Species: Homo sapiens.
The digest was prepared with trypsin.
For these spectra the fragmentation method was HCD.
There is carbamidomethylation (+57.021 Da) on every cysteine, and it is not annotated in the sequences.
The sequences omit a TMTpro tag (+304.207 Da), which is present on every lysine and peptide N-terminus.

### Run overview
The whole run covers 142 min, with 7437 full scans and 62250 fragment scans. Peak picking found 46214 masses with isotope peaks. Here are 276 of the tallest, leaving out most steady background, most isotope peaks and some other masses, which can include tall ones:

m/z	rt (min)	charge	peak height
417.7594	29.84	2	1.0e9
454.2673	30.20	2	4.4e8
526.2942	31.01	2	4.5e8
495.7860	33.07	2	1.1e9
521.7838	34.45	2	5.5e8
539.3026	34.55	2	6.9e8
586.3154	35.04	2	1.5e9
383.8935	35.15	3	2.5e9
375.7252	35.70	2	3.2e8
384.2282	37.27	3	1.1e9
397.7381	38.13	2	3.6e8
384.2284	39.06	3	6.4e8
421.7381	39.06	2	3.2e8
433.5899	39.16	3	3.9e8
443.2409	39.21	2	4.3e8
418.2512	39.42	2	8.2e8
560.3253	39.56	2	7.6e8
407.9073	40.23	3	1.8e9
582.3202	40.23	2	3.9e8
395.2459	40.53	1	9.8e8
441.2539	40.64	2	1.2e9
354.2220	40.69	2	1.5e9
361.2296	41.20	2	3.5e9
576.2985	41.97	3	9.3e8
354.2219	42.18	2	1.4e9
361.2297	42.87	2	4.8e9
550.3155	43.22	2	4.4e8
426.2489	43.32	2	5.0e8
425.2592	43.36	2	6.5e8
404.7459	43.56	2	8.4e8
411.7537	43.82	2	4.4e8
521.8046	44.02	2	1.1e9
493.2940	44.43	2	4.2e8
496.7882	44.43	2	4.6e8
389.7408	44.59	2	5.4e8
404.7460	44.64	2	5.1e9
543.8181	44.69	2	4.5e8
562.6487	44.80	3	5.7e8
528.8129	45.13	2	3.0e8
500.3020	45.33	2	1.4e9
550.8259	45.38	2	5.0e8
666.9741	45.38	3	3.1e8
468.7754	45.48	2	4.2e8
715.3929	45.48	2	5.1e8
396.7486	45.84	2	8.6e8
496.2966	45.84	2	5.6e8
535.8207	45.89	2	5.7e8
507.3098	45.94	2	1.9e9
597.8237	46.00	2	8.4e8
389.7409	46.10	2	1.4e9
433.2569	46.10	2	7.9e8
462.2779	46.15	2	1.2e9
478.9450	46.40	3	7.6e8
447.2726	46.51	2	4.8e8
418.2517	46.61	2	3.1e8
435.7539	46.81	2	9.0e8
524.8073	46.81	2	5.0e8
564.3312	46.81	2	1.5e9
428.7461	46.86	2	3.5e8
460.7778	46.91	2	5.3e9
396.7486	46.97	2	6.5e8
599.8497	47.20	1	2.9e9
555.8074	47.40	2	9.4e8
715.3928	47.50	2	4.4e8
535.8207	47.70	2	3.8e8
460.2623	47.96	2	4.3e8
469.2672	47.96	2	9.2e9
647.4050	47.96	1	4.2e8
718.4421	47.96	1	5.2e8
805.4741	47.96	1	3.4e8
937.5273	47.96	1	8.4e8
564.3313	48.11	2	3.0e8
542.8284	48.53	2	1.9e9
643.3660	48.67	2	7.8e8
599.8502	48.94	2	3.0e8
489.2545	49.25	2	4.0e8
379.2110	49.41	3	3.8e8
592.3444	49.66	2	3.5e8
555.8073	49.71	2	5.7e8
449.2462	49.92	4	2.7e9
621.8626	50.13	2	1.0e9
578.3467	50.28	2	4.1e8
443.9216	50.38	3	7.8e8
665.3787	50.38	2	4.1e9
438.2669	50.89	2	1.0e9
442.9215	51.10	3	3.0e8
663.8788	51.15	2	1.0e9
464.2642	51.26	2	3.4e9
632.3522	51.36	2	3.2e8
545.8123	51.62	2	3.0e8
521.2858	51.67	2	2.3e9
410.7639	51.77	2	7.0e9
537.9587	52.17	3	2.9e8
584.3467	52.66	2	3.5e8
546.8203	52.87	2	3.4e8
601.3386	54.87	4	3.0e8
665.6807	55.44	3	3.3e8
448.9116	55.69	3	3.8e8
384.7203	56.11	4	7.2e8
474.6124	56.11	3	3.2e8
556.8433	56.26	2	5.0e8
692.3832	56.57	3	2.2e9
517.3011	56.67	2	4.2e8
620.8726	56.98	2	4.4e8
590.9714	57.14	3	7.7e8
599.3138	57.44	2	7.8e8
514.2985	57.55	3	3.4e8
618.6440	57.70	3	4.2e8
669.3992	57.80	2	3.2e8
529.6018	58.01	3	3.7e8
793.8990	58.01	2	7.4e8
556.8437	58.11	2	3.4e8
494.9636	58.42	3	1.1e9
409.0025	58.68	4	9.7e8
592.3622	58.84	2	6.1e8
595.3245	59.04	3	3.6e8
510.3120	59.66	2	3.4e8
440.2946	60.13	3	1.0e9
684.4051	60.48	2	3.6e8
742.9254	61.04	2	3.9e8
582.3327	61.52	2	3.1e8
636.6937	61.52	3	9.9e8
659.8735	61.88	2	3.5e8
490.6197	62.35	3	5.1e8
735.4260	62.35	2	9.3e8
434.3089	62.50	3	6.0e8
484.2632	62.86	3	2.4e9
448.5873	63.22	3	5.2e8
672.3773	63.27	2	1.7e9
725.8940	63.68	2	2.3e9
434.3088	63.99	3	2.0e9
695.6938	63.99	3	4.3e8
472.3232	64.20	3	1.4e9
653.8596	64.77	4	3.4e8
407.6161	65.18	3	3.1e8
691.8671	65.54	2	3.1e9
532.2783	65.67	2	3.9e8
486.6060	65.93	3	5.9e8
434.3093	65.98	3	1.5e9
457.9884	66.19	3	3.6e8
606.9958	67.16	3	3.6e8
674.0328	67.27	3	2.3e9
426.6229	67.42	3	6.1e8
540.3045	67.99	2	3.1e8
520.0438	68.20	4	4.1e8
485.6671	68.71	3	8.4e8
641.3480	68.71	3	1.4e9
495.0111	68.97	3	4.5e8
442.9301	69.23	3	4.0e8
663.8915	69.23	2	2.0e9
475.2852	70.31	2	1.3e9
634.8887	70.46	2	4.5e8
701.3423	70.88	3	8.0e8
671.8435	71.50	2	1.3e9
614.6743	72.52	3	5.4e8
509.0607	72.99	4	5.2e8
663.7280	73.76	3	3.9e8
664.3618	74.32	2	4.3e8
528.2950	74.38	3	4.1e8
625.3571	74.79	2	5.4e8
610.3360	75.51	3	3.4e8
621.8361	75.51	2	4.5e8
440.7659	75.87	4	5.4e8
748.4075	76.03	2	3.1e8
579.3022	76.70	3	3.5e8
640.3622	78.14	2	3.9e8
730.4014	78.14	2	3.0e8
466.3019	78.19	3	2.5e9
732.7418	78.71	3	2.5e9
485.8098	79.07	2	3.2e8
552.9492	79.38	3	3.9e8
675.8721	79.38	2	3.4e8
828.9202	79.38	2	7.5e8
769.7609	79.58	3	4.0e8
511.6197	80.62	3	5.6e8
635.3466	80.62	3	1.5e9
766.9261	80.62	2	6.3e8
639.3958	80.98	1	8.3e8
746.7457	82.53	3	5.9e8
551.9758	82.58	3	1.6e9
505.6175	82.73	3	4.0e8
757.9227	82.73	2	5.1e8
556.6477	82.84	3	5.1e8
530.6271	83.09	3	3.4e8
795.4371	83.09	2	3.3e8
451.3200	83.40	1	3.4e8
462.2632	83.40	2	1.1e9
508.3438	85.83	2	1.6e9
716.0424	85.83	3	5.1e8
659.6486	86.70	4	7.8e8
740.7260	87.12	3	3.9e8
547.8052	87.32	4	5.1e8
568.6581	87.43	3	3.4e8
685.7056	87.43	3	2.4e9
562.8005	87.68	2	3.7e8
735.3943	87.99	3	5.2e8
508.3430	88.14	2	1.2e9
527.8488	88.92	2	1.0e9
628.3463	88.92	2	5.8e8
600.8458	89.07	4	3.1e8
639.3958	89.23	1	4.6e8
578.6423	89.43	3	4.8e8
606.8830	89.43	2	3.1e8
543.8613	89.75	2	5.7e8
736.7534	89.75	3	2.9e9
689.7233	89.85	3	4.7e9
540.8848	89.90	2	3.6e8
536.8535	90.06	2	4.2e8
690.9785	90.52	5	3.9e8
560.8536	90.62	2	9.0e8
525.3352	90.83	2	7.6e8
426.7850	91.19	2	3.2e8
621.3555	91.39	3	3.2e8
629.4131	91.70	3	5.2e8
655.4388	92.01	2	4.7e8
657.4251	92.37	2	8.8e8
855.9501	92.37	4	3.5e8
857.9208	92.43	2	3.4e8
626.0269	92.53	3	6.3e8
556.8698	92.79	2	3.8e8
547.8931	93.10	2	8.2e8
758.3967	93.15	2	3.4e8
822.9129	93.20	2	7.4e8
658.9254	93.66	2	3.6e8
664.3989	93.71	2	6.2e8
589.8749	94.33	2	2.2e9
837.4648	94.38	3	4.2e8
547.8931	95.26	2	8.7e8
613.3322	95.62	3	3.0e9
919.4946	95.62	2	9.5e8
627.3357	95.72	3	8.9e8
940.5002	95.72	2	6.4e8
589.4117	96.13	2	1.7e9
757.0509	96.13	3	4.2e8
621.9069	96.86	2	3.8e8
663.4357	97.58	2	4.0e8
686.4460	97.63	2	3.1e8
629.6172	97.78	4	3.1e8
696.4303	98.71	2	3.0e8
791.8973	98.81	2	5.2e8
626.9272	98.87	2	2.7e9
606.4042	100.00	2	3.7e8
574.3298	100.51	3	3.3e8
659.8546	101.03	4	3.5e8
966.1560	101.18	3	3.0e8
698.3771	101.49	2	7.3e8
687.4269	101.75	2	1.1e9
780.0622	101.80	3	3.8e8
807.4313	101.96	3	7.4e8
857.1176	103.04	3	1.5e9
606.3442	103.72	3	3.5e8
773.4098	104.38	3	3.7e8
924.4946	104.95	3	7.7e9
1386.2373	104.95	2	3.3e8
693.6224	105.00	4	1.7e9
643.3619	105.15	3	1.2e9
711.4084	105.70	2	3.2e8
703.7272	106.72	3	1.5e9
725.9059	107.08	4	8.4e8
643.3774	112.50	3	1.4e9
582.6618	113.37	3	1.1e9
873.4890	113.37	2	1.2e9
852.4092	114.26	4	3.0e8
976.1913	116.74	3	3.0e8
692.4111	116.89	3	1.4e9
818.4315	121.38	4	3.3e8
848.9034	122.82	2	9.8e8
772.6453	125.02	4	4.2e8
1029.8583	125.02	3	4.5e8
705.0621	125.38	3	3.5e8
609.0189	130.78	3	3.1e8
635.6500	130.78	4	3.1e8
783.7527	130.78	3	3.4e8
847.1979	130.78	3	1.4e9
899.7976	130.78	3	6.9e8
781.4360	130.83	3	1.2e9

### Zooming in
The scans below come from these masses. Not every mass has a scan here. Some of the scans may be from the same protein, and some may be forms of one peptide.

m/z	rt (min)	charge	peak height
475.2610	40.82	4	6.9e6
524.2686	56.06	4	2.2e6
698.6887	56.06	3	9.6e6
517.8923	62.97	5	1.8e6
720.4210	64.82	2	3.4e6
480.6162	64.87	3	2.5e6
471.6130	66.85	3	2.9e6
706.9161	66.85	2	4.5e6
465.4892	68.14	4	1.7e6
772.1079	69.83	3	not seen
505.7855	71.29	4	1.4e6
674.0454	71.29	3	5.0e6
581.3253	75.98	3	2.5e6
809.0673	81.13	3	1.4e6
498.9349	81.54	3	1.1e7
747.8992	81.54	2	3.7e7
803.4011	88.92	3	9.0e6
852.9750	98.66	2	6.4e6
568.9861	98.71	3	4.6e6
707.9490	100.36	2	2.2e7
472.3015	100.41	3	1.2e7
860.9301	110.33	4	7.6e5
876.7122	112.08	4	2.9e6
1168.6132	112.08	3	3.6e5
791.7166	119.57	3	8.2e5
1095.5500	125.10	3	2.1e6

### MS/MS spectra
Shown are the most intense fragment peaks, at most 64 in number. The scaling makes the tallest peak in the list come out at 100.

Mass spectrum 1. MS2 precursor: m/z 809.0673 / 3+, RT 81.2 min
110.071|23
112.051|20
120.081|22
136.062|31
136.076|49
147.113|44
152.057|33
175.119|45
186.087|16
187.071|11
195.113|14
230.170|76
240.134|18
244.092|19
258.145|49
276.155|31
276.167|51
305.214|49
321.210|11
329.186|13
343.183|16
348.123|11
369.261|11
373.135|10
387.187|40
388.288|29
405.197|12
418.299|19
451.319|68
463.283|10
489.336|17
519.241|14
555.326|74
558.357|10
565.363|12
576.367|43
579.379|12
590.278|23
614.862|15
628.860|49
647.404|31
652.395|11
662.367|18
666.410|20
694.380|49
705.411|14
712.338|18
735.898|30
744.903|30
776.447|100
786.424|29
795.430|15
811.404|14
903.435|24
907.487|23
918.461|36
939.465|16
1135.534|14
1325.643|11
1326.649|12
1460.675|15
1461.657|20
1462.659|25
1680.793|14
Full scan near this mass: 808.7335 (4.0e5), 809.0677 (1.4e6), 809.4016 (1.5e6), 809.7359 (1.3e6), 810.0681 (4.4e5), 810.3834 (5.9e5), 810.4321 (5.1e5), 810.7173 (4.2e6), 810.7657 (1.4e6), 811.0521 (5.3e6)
Assignments: 175.119 y1 +R, 276.167 y2 +T, 418.299 b1 +L, 489.336 b2 +A, 576.367 b3 +S, 647.404 b4 +A, 776.447 b5 +E, 907.487 b6 +M, 712.338 y6-CH4SO, 811.404 y7-CH4SO, 939.465 y8-CH4SO, 1325.643 y12-CH4SO, 558.357 b3-H2O, 387.187 GSEL internal, 110.071 Imm-H, 305.214 cleaved tag, 1326.649 y12-CH4SO M+1
Peptide candidates:
1. LASAEMQGSELQVTM(+15.99)HDTR via the M+1 peak, 85%
Protein: Basal cell adhesion molecule (BCAM, P50895)

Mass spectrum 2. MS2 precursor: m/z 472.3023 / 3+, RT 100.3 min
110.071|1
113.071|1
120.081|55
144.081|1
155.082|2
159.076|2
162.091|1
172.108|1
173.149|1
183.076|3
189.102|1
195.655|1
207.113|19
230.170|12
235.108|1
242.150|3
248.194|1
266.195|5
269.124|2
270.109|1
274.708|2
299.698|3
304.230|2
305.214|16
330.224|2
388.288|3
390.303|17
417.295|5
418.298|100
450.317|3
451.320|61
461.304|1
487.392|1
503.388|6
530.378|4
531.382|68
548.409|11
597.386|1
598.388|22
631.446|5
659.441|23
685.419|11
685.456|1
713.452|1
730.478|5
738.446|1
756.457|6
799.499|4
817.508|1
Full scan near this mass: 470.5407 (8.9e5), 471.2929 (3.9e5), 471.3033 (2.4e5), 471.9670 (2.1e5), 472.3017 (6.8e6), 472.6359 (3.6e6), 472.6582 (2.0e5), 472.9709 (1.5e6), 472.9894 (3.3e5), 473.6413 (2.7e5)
Assignments: 451.320 y1 +K, 598.388 y2 +F, 299.698 y2++, 685.419 y3 +S, 756.457 y4 +A, 418.298 b1 +L, 531.382 b2 +L, 659.441 b3 +Q, 730.478 b4 +A, 817.508 b5 +S, 738.446 y4-H2O, 713.452 b4-NH3, 799.499 b5-H2O, 390.303 a1, 503.388 a2, 631.446 a3, 159.076 AS internal, 207.113 SF-CO internal, 235.108 SF internal, 242.150 LQ internal, 120.081 Imm-F, 305.214 cleaved tag
Peptide candidates:
1. LLQASFK, 99%
Protein: Microtubule-associated protein RP/EB family member 2 (MAPRE2, Q15555)

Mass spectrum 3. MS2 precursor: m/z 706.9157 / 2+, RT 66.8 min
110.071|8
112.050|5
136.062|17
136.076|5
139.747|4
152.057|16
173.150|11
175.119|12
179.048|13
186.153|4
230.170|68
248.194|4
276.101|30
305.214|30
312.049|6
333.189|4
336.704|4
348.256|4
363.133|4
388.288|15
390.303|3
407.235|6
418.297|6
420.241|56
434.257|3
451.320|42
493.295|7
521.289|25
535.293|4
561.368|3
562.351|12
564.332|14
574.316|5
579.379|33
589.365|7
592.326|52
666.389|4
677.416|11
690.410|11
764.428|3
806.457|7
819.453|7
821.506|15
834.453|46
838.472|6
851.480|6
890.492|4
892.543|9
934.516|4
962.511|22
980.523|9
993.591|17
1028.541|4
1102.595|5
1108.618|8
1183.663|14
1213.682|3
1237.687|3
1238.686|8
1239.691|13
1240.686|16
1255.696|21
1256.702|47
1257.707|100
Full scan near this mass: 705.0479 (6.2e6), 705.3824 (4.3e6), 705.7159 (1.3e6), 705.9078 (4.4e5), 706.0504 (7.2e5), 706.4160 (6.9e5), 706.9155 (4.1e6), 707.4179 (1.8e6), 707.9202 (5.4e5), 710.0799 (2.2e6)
Assignments: 451.320 y1 +K, 579.379 y2 +Q, 821.506 y4 +LE, 892.543 y5 +A, 993.591 y6 +T, 420.241 b1 +D, 521.289 b2 +T, 592.326 b3 +A, 834.453 b5 +LE, 962.511 b6 +Q, 561.368 y2-H2O, 562.351 y2-NH3, 690.410 y3-H2O, 574.316 b3-H2O, 493.295 a2, 564.332 a3, 806.457 a5, 934.516 a6, 305.214 cleaved tag
Peptide candidates:
1. DTALEQK, 90%
Protein: Microtubule-associated protein 1A (MAP1A, P78559)

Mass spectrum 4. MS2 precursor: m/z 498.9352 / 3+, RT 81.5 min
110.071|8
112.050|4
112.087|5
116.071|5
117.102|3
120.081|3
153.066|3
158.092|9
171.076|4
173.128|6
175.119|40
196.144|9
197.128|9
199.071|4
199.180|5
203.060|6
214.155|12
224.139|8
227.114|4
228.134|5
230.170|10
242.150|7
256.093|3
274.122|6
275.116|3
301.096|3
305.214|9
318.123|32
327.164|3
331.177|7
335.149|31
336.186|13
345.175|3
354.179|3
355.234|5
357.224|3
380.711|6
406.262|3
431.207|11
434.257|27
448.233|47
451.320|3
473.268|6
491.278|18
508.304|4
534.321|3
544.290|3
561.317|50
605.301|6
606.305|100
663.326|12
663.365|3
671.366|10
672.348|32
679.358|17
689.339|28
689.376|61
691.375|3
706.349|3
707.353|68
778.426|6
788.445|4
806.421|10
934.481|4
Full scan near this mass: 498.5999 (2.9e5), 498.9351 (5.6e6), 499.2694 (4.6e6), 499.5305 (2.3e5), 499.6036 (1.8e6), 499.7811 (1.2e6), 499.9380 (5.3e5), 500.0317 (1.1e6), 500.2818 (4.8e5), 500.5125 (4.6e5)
Assignments: 175.119 y1 +R, 335.149 y2 +C, 448.233 y3 +L, 561.317 y4 +L, 689.376 y5 +Q, 788.445 y6 +V, 434.257 b1 +E, 491.278 b2 +G, 606.305 b3 +D, 707.353 b4 +T, 806.421 b5 +V, 934.481 b6 +Q, 158.092 y1-NH3, 318.123 y2-NH3, 431.207 y3-NH3, 544.290 y4-NH3, 672.348 y5-NH3, 473.268 b2-H2O, 689.339 b4-H2O, 406.262 a1, 679.358 a4, 778.426 a5, 214.155 QL-CO internal, 228.134 VQ internal, 242.150 QL internal, 274.122 LC internal, 355.234 QLL internal, 112.087 Imm-R-NH3, 305.214 cleaved tag
Peptide candidates:
1. EGDTVQLLCR, 99%
Protein: Basal cell adhesion molecule (BCAM, P50895)

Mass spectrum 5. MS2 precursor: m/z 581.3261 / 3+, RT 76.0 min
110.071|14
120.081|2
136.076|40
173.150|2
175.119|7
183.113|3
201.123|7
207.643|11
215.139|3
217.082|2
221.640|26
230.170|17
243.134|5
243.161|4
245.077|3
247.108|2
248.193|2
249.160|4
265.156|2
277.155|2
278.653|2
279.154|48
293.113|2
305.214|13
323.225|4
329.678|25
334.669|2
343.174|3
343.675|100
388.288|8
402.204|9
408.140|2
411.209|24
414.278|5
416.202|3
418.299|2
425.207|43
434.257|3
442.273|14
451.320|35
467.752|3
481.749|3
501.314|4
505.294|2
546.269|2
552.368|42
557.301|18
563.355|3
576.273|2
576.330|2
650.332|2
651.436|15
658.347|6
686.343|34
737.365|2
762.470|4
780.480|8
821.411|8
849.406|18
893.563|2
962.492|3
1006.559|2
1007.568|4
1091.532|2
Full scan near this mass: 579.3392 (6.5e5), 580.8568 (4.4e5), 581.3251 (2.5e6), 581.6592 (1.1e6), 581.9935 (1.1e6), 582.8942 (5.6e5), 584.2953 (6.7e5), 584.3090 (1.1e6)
Assignments: 451.320 y1 +K, 552.368 y2 +T, 651.436 y3 +V, 780.480 y4 +E, 893.563 y5 +L, 442.273 b1 +H, 221.640 b1++, 557.301 b2 +D, 279.154 b2++, 686.343 b3 +E, 343.675 b3++, 849.406 b4 +Y, 425.207 b4++, 962.492 b5 +L, 481.749 b5++, 1091.532 b6 +E, 546.269 b6++, 762.470 y4-H2O, 334.669 b3-H2O++, 416.202 b4-H2O++, 414.278 a1, 658.347 a3, 821.411 a4, 183.113 VT-H2O internal, 201.123 VT internal, 215.139 LE-CO internal, 217.082 DE-CO internal, 243.134 LE internal, 245.077 DE internal, 249.160 YL-CO internal, 277.155 YL internal, 293.113 EY internal, 408.140 DEY internal, 110.071 Imm-H, 136.076 Imm-Y, 305.214 cleaved tag
Peptide candidates:
1. HDEYLEVTK, 99%
Protein: Microtubule-associated protein 1A (MAP1A, P78559)

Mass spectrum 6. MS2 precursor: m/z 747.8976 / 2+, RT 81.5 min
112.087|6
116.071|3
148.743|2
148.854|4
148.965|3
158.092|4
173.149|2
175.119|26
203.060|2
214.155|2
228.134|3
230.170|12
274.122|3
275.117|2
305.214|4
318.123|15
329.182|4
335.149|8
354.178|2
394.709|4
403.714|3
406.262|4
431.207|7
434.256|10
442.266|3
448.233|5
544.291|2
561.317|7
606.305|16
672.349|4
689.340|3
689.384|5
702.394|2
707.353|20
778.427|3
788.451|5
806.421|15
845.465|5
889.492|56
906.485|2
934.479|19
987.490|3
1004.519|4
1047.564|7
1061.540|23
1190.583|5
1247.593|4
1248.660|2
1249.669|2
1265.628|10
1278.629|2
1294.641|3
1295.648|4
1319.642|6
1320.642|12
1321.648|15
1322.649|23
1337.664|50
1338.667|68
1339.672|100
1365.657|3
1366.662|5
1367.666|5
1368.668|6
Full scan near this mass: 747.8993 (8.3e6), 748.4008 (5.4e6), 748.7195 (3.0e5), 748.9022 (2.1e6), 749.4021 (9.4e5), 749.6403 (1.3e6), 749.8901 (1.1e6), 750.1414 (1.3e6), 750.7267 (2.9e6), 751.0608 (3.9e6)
The same neutral mass as scan 4, at another charge and at about the same time. Shared peaks include that scan's b4, b5, b6, y1, y2, y3, y4 and y6.
Assignments: 175.119 y1 +R, 335.149 y2 +C, 448.233 y3 +L, 561.317 y4 +L, 788.451 y6 +VQ, 889.492 y7 +T, 1004.519 y8 +D, 1061.540 y9 +G, 434.256 b1 +E, 606.305 b3 +GD, 707.353 b4 +T, 806.421 b5 +V, 934.479 b6 +Q, 1047.564 b7 +L, 158.092 y1-NH3, 318.123 y2-NH3, 431.207 y3-NH3, 544.291 y4-NH3, 672.349 y5-NH3, 987.490 y8-NH3, 689.340 b4-H2O, 406.262 a1, 778.427 a5, 906.485 a6, 228.134 VQ internal, 274.122 LC internal, 329.182 TVQ internal, 442.266 TVQL internal, 112.087 Imm-R-NH3, 305.214 cleaved tag
Peptide candidates:
1. EGDTVQLLCR, 99%
Protein: Basal cell adhesion molecule (BCAM, P50895)

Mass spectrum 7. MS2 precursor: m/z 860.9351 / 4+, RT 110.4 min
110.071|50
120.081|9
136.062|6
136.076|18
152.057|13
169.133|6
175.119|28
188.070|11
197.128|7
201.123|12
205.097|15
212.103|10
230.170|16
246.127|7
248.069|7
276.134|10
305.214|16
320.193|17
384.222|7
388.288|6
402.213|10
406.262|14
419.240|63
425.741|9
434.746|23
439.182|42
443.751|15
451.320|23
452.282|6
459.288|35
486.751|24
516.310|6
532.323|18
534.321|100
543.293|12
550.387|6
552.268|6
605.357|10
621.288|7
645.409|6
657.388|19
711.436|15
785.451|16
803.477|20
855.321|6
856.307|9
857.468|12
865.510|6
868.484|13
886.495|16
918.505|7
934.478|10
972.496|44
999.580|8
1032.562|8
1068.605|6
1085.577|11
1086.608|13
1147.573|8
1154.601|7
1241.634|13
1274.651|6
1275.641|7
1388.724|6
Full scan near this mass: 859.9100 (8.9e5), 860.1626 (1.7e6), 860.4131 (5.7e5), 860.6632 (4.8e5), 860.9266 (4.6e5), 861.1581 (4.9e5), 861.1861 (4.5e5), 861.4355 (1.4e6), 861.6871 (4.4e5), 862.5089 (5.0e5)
Assignments: 175.119 y1 +R, 419.240 y3 +PF, 532.323 y4 +I, 645.409 y5 +I, 803.477 y7 +GT, 1274.651 y11, 459.288 b2 +PG, 657.388 b4 +PT, 785.451 b5 +Q, 886.495 b6 +T, 999.580 b7 +L, 1086.608 b8 +S, 402.213 y3-NH3, 868.484 b6-H2O, 1068.605 b8-H2O, 120.081 Imm-F, 305.214 cleaved tag
Peptide candidates:
1. PGPTQTLSPNGENNNDIIQDNNGTIIPFR, 90%
Protein: Microtubule-associated protein RP/EB family member 2 (MAPRE2, Q15555)

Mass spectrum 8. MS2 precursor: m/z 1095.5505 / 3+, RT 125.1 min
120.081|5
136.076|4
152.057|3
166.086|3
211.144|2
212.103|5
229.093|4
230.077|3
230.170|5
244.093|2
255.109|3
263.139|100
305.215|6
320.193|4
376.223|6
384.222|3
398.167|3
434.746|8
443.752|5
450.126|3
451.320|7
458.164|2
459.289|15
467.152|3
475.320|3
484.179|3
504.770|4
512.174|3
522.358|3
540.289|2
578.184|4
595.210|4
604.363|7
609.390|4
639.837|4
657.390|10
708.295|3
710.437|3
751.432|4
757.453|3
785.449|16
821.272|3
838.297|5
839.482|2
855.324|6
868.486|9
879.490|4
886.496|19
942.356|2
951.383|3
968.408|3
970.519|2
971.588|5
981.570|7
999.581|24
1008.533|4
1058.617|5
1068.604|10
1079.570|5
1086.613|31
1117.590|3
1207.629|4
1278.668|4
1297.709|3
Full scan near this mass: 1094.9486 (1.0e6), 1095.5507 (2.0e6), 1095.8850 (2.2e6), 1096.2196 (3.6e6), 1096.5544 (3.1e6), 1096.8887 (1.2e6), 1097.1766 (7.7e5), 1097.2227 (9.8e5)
Compared with scan 7, the neutral mass is about 156.08 Da lighter. Recurring here: that scan's b2, b4, b5, b6, b7 and b8.
Assignments: 166.086 y1 +F, 263.139 y2 +P, 376.223 y3 +I, 459.289 b2 +PG, 657.390 b4 +PT, 785.449 b5 +Q, 886.496 b6 +T, 999.581 b7 +L, 1086.613 b8 +S, 1297.709 b10 +PN, 868.486 b6-H2O, 981.570 b7-H2O, 1068.604 b8-H2O, 757.453 a5, 971.588 a7, 1058.617 a8, 211.144 IP internal, 212.103 PN internal, 229.093 NN internal, 230.077 ND internal, 244.093 EN internal, 398.167 PNGE internal, 458.164 NNND internal, 120.081 Imm-F, 305.215 cleaved tag
Peptide candidates:
1. PGPTQTLSPNGENNNDIIQDNNGTIIPF, 90%
Protein: Microtubule-associated protein RP/EB family member 2 (MAPRE2, Q15555)

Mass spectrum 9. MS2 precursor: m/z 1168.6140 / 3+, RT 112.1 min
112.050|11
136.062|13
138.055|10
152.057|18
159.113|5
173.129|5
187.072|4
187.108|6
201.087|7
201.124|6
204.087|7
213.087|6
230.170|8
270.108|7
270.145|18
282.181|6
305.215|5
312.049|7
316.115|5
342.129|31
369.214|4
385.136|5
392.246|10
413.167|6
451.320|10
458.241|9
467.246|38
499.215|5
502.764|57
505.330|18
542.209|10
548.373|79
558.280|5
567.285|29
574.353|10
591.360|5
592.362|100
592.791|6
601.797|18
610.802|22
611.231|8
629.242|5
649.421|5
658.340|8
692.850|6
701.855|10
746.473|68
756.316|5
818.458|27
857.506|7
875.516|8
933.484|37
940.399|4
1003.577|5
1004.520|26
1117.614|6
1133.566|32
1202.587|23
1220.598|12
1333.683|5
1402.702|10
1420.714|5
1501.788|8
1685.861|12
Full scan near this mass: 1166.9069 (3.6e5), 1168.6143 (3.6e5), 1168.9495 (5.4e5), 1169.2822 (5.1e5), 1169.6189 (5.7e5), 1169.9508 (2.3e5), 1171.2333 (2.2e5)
Assignments: 451.320 y1 +K, 548.373 y2 +P, 649.421 y3 +T, 746.473 y4 +P, 875.516 y5 +E, 1003.577 y6 +Q, 1117.614 y7 +N, 1501.788 y11, 1685.861 y13 +PS, 392.246 b1 +S, 505.330 b2 +L, 592.362 b3 +S, 818.458 b5 +PE, 933.484 b6 +D, 1004.520 b7 +A, 1133.566 b8 +E, 1220.598 b9 +S, 1333.683 b10 +L, 1420.714 b11 +S, 857.506 y5-H2O, 574.353 b3-H2O, 1202.587 b9-H2O, 1402.702 b11-H2O, 159.113 SV-CO internal, 173.129 LS-CO internal, 187.072 DA internal, 187.108 SV internal, 201.087 AE internal, 201.124 LS internal, 213.087 PD internal, 316.115 EDA internal, 342.129 PED internal, 413.167 PEDA internal, 499.215 PDTAN internal, 542.209 PEDAE internal, 629.242 PEDAES internal, 305.215 cleaved tag
Peptide candidates:
1. SLSPEDAESLSVLSVPSPDTANQEPTPK, 99%
Protein: Microtubule-associated protein 1A (MAP1A, P78559)

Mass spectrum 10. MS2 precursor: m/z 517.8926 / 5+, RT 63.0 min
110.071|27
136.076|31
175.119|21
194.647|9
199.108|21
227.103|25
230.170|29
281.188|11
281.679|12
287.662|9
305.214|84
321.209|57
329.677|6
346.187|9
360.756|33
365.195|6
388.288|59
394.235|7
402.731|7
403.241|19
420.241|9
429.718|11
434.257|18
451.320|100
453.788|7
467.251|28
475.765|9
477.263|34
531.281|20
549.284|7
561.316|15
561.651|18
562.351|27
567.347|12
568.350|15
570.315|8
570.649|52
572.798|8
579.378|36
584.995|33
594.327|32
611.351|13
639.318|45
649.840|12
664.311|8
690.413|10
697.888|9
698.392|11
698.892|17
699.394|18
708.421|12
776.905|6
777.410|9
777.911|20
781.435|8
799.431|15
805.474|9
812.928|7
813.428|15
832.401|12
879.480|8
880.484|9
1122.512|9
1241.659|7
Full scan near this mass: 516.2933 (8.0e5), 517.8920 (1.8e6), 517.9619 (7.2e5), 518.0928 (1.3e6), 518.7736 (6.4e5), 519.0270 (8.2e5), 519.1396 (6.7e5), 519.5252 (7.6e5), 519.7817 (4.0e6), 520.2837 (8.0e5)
Assignments: 451.320 y1 +K, 579.378 y2 +Q, 708.421 y3 +E, 805.474 y4 +P, 403.241 y4++, 420.241 b1 +D, 346.187 b3++ +RD, 402.731 b4++ +L, 467.251 b5++ +E, 531.281 b6++ +Q, 639.318 b8++ +TD, 570.649 b9+++ +K, 594.327 b10+++ +A, 562.351 y2-NH3, 281.679 y2-NH3++, 690.413 y3-H2O, 394.235 y4-H2O++, 572.798 b7-H2O++, 305.214 cleaved tag
Peptide candidates:
1. DRDLEQTDKAPEQK, 99%
Protein: Microtubule-associated protein 1A (MAP1A, P78559)

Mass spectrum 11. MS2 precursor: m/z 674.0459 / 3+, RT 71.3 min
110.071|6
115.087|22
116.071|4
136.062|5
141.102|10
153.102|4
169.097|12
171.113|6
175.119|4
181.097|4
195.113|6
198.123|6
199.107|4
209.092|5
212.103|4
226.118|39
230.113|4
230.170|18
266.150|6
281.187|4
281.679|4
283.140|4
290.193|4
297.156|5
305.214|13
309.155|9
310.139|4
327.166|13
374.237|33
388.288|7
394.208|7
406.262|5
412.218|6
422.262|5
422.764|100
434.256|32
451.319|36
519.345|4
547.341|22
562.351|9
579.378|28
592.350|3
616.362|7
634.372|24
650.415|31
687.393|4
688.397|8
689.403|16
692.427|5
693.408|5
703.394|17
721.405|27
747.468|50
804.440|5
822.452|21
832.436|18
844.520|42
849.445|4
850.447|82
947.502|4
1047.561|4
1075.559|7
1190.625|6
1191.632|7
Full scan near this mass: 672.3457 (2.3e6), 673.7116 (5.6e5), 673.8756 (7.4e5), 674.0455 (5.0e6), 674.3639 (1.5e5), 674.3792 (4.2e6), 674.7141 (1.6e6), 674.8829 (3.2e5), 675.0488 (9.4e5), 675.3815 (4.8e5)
Assignments: 451.319 y1 +K, 579.378 y2 +Q, 290.193 y2++, 650.415 y3 +A, 747.468 y4 +P, 374.237 y4++, 844.520 y5 +P, 422.764 y5++, 434.256 b1 +E, 547.341 b2 +L, 634.372 b3 +S, 721.405 b4 +S, 850.447 b5 +E, 947.502 b6 +P, 1075.559 b7 +Q, 562.351 y2-NH3, 281.679 y2-NH3++, 616.362 b3-H2O, 703.394 b4-H2O, 832.436 b5-H2O, 406.262 a1, 519.345 a2, 693.408 a4, 822.452 a5, 1047.561 a7, 141.102 PA-CO internal, 169.097 PA internal, 171.113 TP-CO internal, 181.097 TP-H2O internal, 195.113 PP internal, 198.123 PQ-CO internal, 199.107 TP internal, 212.103 QT-H2O internal, 226.118 PQ internal, 230.113 QT internal, 266.150 PPA internal, 297.156 PAQ internal, 309.155 PQT-H2O internal, 327.166 PQT internal, 394.208 PPAQ internal, 305.214 cleaved tag
Peptide candidates:
1. ELSSEPQTPPAQK, 99%
Protein: Microtubule-associated protein 1A (MAP1A, P78559)

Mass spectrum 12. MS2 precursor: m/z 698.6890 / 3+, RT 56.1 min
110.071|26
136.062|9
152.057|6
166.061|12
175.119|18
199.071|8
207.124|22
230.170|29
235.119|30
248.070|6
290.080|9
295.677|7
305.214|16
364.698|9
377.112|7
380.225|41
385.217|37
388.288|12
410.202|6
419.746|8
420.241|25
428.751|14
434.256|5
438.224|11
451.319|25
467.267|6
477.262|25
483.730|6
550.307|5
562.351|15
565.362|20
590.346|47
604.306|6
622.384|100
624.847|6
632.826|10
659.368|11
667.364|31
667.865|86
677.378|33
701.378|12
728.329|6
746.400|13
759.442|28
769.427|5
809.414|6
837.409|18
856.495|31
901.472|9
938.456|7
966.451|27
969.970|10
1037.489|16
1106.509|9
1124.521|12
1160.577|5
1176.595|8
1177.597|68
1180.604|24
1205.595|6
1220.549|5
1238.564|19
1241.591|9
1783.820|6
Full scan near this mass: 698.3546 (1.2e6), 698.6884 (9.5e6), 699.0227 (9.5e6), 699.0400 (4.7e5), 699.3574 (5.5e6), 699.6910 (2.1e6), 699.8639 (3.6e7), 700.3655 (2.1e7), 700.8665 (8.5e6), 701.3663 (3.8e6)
Assignments: 451.319 y1 +K, 565.362 y2 +N, 622.384 y3 +G, 759.442 y4 +H, 380.225 y4++, 856.495 y5 +P, 428.751 y5++, 420.241 b1 +D, 477.262 b2 +G, 590.346 b3 +I, 677.378 b4 +S, 837.409 b5 +C, 966.451 b6 +E, 1037.489 b7 +A, 1124.521 b8 +S, 1238.564 b9 +N, 659.368 b4-H2O, 1106.509 b8-H2O, 1220.549 b9-H2O, 728.329 b11-NH3++, 562.351 a3, 809.414 a5, 938.456 a6, 207.124 PH-CO internal, 235.119 PH internal, 248.070 SC internal, 290.080 CE internal, 377.112 SCE internal, 110.071 Imm-H, 305.214 cleaved tag
Peptide candidates:
1. DGISCEASNPHGNK, 99%
Protein: Basal cell adhesion molecule (BCAM, P50895)

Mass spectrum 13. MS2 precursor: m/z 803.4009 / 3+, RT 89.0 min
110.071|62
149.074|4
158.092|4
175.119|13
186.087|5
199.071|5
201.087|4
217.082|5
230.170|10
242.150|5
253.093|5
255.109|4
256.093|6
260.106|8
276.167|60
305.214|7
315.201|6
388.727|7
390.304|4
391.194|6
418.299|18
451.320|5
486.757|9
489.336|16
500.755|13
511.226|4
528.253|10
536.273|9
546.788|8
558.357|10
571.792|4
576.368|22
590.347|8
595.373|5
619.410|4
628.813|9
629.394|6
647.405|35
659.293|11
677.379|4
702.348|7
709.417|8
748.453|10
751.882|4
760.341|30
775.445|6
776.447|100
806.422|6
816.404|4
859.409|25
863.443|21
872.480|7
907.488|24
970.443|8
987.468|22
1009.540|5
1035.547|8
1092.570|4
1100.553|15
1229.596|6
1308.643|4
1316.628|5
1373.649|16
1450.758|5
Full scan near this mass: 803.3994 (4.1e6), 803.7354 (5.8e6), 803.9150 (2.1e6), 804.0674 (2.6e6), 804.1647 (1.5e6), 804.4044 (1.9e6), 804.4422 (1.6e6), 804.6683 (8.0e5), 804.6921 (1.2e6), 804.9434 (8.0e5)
Assignments: 175.119 y1 +R, 276.167 y2 +T, 391.194 y3 +D, 528.253 y4 +H, 659.293 y5 +M, 760.341 y6 +T, 859.409 y7 +V, 987.468 y8 +Q, 1100.553 y9 +L, 1229.596 y10 +E, 1316.628 y11 +S, 1373.649 y12 +G, 418.299 b1 +L, 489.336 b2 +A, 576.368 b3 +S, 647.405 b4 +A, 776.447 b5 +E, 907.488 b6 +M, 1035.547 b7 +Q, 1092.570 b8 +G, 1308.643 b10 +SE, 158.092 y1-NH3, 511.226 y4-NH3, 970.443 y8-NH3, 558.357 b3-H2O, 629.394 b4-H2O, 390.304 a1, 619.410 a4, 748.453 a5, 186.087 QG internal, 199.071 SE-H2O internal, 201.087 AE internal, 217.082 SE internal, 242.150 LQ internal, 253.093 HD internal, 260.106 MQ internal, 110.071 Imm-H, 305.214 cleaved tag
Peptide candidates:
1. LASAEMQGSELQVTMHDTR, 99%
Protein: Basal cell adhesion molecule (BCAM, P50895)
Likely interfering peptide: GIDSEGHAANFVETEQIVHYNGSK [z=4] - 451.320 y1, 590.347 b3, 595.373 y3, 677.379 b4, 709.417 y4, 806.422 b5, 863.443 b6, 872.480 y5, 1009.540 y6

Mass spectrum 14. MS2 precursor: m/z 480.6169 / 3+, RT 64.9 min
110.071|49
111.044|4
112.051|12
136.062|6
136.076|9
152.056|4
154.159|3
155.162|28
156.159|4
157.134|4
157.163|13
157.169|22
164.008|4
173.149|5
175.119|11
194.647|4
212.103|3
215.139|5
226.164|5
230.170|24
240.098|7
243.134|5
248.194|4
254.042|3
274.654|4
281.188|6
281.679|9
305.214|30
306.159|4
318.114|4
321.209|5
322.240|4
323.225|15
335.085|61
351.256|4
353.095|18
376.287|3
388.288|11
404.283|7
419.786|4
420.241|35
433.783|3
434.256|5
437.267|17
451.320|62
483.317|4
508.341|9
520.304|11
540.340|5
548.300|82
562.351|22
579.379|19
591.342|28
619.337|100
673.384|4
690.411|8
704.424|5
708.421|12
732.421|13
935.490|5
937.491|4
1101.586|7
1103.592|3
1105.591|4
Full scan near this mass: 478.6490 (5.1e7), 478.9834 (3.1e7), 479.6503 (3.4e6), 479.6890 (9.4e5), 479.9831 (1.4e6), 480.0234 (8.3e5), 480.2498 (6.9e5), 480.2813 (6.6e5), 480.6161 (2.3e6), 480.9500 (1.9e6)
Assignments: 451.320 y1 +K, 226.164 y1++, 579.379 y2 +Q, 708.421 y3 +E, 420.241 b1 +D, 548.300 b2 +Q, 619.337 b3 +A, 732.421 b4 +L, 562.351 y2-NH3, 281.679 y2-NH3++, 690.411 y3-H2O, 520.304 a2, 591.342 a3, 704.424 a4, 215.139 LE-CO internal, 243.134 LE internal, 305.214 cleaved tag
Peptide candidates:
1. DQALEQK, 99%
Protein: Microtubule-associated protein 1A (MAP1A, P78559)

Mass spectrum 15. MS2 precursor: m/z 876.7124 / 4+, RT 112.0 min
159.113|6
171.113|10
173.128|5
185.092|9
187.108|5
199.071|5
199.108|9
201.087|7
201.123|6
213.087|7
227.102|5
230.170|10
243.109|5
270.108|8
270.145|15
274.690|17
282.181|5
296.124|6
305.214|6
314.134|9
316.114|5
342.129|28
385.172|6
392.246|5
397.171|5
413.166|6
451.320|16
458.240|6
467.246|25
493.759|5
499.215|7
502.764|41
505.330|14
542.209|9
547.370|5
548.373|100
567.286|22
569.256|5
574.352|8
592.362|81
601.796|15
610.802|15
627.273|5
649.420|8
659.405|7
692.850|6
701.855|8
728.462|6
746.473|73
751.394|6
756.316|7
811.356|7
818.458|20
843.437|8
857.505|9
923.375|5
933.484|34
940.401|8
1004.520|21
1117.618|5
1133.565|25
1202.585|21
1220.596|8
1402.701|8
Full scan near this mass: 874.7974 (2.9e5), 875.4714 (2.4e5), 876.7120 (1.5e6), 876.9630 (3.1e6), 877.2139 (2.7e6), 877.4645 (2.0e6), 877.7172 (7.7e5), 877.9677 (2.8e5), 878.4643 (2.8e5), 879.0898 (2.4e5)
The same neutral mass as scan 9, at another charge and at about the same time. Recurring here: scan 9's b7, b8, b9, y1, y2, y3, y4 and y7.
Assignments: 451.320 y1 +K, 548.373 y2 +P, 274.690 y2++, 649.420 y3 +T, 746.473 y4 +P, 1117.618 y7 +NQE, 751.394 y11++, 843.437 y13++ +PS, 392.246 b1 +S, 505.330 b2 +L, 592.362 b3 +S, 818.458 b5 +PE, 933.484 b6 +D, 1004.520 b7 +A, 1133.565 b8 +E, 1220.596 b9 +S, 728.462 y4-H2O, 857.505 y5-H2O, 574.352 b3-H2O, 1202.585 b9-H2O, 1402.701 b11-H2O, 159.113 SV-CO internal, 171.113 PT-CO internal, 173.128 LS-CO internal, 185.092 SP internal, 187.108 SV internal, 199.108 PT internal, 201.087 AE internal, 201.123 LS internal, 213.087 PD internal, 227.102 PE internal, 243.109 NQ internal, 296.124 SPE-H2O internal, 314.134 SPE internal, 316.114 EDA internal, 342.129 PED internal, 385.172 PDTA internal, 397.171 PSPD internal, 413.166 PEDA internal, 499.215 PDTAN internal, 542.209 PEDAE internal, 569.256 PSPDTA internal, 627.273 PDTANQ internal, 305.214 cleaved tag
Peptide candidates:
1. SLSPEDAESLSVLSVPSPDTANQEPTPK, 99%
Protein: Microtubule-associated protein 1A (MAP1A, P78559)

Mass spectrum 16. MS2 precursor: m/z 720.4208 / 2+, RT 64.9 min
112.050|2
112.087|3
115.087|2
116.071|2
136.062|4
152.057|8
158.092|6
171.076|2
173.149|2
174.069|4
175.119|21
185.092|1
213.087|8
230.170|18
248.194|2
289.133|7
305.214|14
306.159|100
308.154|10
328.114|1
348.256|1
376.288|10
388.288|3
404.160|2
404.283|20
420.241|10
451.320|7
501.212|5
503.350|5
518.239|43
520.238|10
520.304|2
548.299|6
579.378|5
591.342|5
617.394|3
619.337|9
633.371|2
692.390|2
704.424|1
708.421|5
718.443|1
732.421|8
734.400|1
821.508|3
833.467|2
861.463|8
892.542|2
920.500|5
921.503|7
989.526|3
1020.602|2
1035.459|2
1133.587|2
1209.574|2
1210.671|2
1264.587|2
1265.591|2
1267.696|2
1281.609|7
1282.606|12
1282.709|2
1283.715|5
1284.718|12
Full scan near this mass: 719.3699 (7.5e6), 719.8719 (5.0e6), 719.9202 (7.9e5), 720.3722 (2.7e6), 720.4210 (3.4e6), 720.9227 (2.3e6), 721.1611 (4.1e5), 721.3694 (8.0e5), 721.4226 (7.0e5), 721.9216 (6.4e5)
Same neutral mass as scan 14, in a different charge state and at about the same time. The peaks in common include that scan's b1, b2, b3, b4, y1, y2 and y3.
Assignments: 451.320 y1 +K, 579.378 y2 +Q, 708.421 y3 +E, 821.508 y4 +L, 892.542 y5 +A, 1020.602 y6 +Q, 420.241 b1 +D, 548.299 b2 +Q, 619.337 b3 +A, 732.421 b4 +L, 861.463 b5 +E, 989.526 b6 +Q, 520.304 a2, 591.342 a3, 704.424 a4, 833.467 a5, 305.214 cleaved tag
Peptide candidates:
1. DQALEQK, 99%
Protein: Microtubule-associated protein 1A (MAP1A, P78559)

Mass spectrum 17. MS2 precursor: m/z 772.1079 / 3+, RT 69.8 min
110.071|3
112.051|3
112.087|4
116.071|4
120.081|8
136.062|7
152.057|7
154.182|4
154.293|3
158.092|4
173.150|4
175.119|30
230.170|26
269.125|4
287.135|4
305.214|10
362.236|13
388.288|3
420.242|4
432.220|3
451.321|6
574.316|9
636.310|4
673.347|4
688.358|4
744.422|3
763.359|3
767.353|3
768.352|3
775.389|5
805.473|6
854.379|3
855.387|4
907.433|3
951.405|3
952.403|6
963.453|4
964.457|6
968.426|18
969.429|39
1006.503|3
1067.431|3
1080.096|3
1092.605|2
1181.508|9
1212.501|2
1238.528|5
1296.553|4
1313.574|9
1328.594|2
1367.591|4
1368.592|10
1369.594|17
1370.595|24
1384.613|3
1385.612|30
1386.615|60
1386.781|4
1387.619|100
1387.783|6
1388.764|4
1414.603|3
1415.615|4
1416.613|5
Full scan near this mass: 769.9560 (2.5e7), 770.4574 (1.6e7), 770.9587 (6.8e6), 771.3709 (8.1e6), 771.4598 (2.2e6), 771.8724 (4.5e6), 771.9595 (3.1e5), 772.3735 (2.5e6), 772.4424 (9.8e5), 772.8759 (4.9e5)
Against scan 10, the neutral mass is about 271.12 Da lighter. Recurring here: that scan's b1, y1 and y4.
Assignments: 451.321 y1 +K, 805.473 y4 +PEQ, 420.242 b1 +D, 1006.503 b6, 305.214 cleaved tag
Peptide candidates:
1. DLEQTDKAPEQK, 90%
Protein: Microtubule-associated protein 1A (MAP1A, P78559)
Likely interfering peptide: GPDNSMGFGAER [z=2] - 175.119 y1, 432.220 y4, 574.316 b3, 636.310 y6, 688.358 b4, 767.353 y7, 775.389 b5, 854.379 y8, 963.453 b7, 968.426 y9

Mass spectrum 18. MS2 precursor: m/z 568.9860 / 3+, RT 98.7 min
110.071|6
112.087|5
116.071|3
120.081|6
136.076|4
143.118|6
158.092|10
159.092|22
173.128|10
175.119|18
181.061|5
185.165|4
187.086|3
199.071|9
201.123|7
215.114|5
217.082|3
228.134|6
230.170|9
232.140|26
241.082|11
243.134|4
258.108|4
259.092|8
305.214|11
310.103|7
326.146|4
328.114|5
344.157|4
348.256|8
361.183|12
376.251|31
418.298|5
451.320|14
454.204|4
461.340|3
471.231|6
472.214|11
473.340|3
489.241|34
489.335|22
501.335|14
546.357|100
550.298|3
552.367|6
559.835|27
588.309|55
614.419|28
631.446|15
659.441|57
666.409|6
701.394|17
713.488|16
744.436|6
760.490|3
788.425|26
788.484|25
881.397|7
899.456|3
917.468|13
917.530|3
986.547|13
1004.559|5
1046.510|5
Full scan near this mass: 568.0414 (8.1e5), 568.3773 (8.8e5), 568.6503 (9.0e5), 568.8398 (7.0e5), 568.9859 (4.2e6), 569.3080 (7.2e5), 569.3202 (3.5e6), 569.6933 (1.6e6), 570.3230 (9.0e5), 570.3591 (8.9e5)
Assignments: 175.119 y1 +R, 232.140 y2 +G, 361.183 y3 +E, 489.241 y4 +Q, 588.309 y5 +V, 701.394 y6 +L, 788.425 y7 +S, 917.468 y8 +E, 1046.510 y9 +E, 376.251 b1 +A, 489.335 b2 +L, 546.357 b3 +G, 659.441 b4 +L, 788.484 b5 +E, 917.530 b6 +E, 1004.559 b7 +S, 158.092 y1-NH3, 215.114 y2-NH3, 344.157 y3-NH3, 471.231 y4-H2O, 472.214 y4-NH3, 899.456 y8-H2O, 986.547 b7-H2O, 348.256 a1, 461.340 a2, 631.446 a4, 760.490 a5, 173.128 SL-CO internal, 199.071 ES-H2O internal, 201.123 SL internal, 217.082 ES internal, 228.134 VQ internal, 241.082 EE-H2O internal, 243.134 LE internal, 258.108 QE internal, 259.092 EE internal, 112.087 Imm-R-NH3, 305.214 cleaved tag
Peptide candidates:
1. ALGLEESLVQEGR, 99%
Protein: Microtubule-associated protein 1A (MAP1A, P78559)

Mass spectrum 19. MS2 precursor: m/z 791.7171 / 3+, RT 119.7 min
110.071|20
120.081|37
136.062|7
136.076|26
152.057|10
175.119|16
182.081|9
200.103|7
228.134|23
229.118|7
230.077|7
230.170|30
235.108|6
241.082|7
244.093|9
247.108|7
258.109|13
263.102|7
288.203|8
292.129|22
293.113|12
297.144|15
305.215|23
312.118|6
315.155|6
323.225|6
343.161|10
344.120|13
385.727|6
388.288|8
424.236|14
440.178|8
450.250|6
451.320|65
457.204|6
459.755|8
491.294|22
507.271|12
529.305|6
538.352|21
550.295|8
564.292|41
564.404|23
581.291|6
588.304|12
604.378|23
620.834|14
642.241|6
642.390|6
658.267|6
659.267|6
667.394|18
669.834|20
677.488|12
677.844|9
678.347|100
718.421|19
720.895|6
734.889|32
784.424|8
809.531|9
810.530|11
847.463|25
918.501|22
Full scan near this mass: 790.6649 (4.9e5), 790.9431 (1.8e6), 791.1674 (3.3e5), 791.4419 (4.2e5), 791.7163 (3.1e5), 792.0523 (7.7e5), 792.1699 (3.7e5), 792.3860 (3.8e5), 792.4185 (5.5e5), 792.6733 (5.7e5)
Assignments: 182.081 y1 +Y, 491.294 b1 +W, 604.378 b2 +I, 718.421 b3 +N, 847.463 b4 +E, 918.501 b5 +A, 292.129 y2-H2O, 293.113 y2-NH3, 136.076 Imm-Y, 305.215 cleaved tag
Peptide candidates:
1. WINEAQEAASSDNIMVQY, 90%
Protein: Coatomer subunit gamma-2 (COPG2, Q9UBF2)

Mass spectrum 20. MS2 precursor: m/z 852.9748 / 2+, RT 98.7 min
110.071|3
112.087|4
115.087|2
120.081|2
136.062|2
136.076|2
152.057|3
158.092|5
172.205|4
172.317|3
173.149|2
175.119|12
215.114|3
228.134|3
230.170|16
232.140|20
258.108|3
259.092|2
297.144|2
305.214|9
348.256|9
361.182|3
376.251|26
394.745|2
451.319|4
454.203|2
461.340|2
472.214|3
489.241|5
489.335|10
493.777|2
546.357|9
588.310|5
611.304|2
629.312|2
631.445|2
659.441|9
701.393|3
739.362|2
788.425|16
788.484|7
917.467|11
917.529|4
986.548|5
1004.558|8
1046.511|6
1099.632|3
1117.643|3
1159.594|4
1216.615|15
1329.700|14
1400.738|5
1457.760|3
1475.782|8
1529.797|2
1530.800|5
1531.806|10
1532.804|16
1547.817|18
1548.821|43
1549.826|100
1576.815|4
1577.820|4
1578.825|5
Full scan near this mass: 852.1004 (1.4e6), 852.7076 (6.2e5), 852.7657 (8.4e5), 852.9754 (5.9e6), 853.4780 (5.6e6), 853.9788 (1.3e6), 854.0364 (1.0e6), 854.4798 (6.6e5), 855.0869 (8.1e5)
The same neutral mass as scan 18, in a different charge state and at about the same time. Recurring here: that scan's y2, y3, y4, y5, y6, y7, y8 and y9.
Assignments: 175.119 y1 +R, 232.140 y2 +G, 361.182 y3 +E, 489.241 y4 +Q, 588.310 y5 +V, 701.393 y6 +L, 788.425 y7 +S, 917.467 y8 +E, 1046.511 y9 +E, 1159.594 y10 +L, 1216.615 y11 +G, 1329.700 y12 +L, 376.251 b1 +A, 489.335 b2 +L, 546.357 b3 +G, 659.441 b4 +L, 788.484 b5 +E, 917.529 b6 +E, 1004.558 b7 +S, 1117.643 b8 +L, 158.092 y1-NH3, 215.114 y2-NH3, 472.214 y4-NH3, 986.548 b7-H2O, 1099.632 b8-H2O, 348.256 a1, 461.340 a2, 631.445 a4, 228.134 VQ internal, 258.108 QE internal, 259.092 EE internal, 112.087 Imm-R-NH3, 305.214 cleaved tag
Peptide candidates:
1. ALGLEESLVQEGR, 99%
Protein: Microtubule-associated protein 1A (MAP1A, P78559)

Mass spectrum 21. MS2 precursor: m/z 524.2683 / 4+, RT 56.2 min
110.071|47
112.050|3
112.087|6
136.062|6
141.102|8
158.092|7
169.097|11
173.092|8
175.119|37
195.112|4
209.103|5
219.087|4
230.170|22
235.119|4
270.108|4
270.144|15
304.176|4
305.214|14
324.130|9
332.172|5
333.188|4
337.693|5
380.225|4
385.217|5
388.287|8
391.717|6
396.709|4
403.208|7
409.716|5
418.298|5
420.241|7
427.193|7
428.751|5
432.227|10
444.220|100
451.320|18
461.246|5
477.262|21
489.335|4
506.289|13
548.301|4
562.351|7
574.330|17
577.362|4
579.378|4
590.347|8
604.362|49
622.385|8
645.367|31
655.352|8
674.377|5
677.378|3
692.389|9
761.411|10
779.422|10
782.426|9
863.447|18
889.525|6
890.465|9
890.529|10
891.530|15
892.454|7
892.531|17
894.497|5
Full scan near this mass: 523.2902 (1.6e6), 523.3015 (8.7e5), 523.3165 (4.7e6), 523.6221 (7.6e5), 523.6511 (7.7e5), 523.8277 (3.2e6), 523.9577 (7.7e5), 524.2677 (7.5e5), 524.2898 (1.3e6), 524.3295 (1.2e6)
Same neutral mass as scan 12, in a different charge state and at about the same time. The peaks in common include that scan's b1, b2, b3, b4, y1, y3, y4++ and y5++.
Assignments: 451.320 y1 +K, 622.385 y3 +GN, 380.225 y4++ +H, 428.751 y5++ +P, 420.241 b1 +D, 477.262 b2 +G, 590.347 b3 +I, 677.378 b4 +S, 562.351 a3, 110.071 Imm-H, 305.214 cleaved tag
Peptide candidates:
1. DGISCEASNPHGNK, 99%
Protein: Basal cell adhesion molecule (BCAM, P50895)

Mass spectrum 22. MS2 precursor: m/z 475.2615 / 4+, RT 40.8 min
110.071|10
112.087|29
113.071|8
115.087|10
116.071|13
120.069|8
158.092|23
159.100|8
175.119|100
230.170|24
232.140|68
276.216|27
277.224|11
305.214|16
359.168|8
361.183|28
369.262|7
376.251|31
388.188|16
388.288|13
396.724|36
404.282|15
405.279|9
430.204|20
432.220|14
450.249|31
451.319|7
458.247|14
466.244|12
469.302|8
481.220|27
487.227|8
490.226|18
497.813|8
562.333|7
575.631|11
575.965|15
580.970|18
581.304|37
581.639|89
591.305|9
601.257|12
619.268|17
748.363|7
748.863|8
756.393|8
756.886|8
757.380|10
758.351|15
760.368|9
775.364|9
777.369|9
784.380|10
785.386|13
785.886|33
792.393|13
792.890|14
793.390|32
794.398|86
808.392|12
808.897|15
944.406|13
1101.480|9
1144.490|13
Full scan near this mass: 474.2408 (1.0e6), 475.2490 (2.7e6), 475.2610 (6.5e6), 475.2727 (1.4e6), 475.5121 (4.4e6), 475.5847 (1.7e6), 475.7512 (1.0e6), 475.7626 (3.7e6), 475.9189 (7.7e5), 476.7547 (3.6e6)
Assignments: 175.119 y1 +R, 232.140 y2 +G, 361.183 y3 +E, 490.226 y4 +E, 619.268 y5 +E, 775.364 y6 +R, 388.188 y6++, 481.220 y8++ +GE, 369.262 b1++ +K, 469.302 b3++ +AE, 497.813 b4++ +G, 562.333 b5++ +E, 158.092 y1-NH3, 601.257 y5-H2O, 944.406 y8-NH3, 1144.490 y10-NH3, 112.087 Imm-R-NH3, 305.214 cleaved tag
Peptide candidates:
1. KAEGEREEEGR, 99%
Protein: Microtubule-associated protein 1A (MAP1A, P78559)

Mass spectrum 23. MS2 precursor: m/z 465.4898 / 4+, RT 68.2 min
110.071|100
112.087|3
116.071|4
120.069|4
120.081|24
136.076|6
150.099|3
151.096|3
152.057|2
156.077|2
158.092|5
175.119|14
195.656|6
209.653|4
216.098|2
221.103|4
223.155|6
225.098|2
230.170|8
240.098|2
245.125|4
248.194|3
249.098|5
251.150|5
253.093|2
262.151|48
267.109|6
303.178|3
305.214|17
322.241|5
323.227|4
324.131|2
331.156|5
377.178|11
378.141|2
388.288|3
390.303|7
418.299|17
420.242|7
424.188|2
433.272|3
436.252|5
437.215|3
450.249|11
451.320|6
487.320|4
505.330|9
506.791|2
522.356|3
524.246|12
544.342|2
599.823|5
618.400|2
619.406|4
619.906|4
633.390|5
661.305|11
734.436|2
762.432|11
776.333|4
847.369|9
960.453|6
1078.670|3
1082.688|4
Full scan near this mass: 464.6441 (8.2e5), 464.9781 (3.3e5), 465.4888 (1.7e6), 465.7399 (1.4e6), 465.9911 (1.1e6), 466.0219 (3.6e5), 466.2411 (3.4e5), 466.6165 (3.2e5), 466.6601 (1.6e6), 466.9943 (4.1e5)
Assignments: 175.119 y1 +R, 262.151 y2 +S, 377.178 y3 +D, 524.246 y4 +F, 661.305 y5 +H, 331.156 y5++, 776.333 y6 +D, 847.369 y7 +A, 424.188 y7++, 960.453 y8 +L, 418.299 b1 +I, 505.330 b2 +S, 633.390 b3 +Q, 762.432 b4 +E, 450.249 b5++ +H, 506.791 b6++ +L, 599.823 b8++ +AD, 158.092 y1-NH3, 245.125 y2-NH3, 487.320 b2-H2O, 390.303 a1, 734.436 a4, 216.098 SQ internal, 223.155 HL-CO internal, 225.098 DH-CO internal, 249.098 EH-H2O internal, 251.150 HL internal, 253.093 DH internal, 267.109 EH internal, 324.131 ADH internal, 437.215 HLAD internal, 110.071 Imm-H, 112.087 Imm-R-NH3, 120.081 Imm-F, 305.214 cleaved tag
Peptide candidates:
1. ISQEHLADHFDSR, 99%
Protein: 1-phosphatidylinositol 4,5-bisphosphate phosphodiesterase gamma-1 (PLCG1, P19174)

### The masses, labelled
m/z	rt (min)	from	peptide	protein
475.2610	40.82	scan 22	KAEGEREEEGR	MAP1A
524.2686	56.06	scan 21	DGISCEASNPHGNK	BCAM
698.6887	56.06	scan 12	DGISCEASNPHGNK	BCAM
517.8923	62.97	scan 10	DRDLEQTDKAPEQK	MAP1A
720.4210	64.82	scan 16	DQALEQK	MAP1A
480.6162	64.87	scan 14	DQALEQK	MAP1A
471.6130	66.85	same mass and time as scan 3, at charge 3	DTALEQK	MAP1A
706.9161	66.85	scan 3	DTALEQK	MAP1A
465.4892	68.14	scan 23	ISQEHLADHFDSR	PLCG1
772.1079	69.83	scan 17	DLEQTDKAPEQK	MAP1A
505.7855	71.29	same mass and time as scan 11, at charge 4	ELSSEPQTPPAQK	MAP1A
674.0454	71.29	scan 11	ELSSEPQTPPAQK	MAP1A
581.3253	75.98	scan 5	HDEYLEVTK	MAP1A
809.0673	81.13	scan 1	LASAEMQGSELQVTM(+15.99)HDTR via the M+1 peak	BCAM
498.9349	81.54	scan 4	EGDTVQLLCR	BCAM
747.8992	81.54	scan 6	EGDTVQLLCR	BCAM
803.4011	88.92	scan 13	LASAEMQGSELQVTMHDTR	BCAM
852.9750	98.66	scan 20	ALGLEESLVQEGR	MAP1A
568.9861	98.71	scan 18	ALGLEESLVQEGR	MAP1A
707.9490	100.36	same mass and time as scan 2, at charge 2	LLQASFK	MAPRE2
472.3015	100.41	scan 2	LLQASFK	MAPRE2
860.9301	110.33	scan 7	PGPTQTLSPNGENNNDIIQDNNGTIIPFR	MAPRE2
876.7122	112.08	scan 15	SLSPEDAESLSVLSVPSPDTANQEPTPK	MAP1A
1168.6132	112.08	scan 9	SLSPEDAESLSVLSVPSPDTANQEPTPK	MAP1A
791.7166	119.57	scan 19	WINEAQEAASSDNIMVQY	COPG2
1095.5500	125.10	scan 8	PGPTQTLSPNGENNNDIIQDNNGTIIPF	MAPRE2

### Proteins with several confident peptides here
- Scans 1, 4, 6, 12, 13 and 21: 3 peptides of Basal cell adhesion molecule (BCAM, P50895). These scans cover residues 78-96, 283-292 and 518-531 of its 628 residues.
- Scans 2, 7 and 8: 3 peptides of Microtubule-associated protein RP/EB family member 2 (MAPRE2, Q15555). These scans cover residues 2-30 and 120-126 of its 327 residues.
- Scans 3, 5, 9, 10, 11, 14, 15, 16, 17, 18, 20 and 22: 9 peptides of Microtubule-associated protein 1A (MAP1A, P78559). These scans cover residues 497-509, 1144-1171, 1419-1425, 1520-1533, 1548-1554, 1620-1632, 1911-1921 and 2214-2222 of its 2803 residues.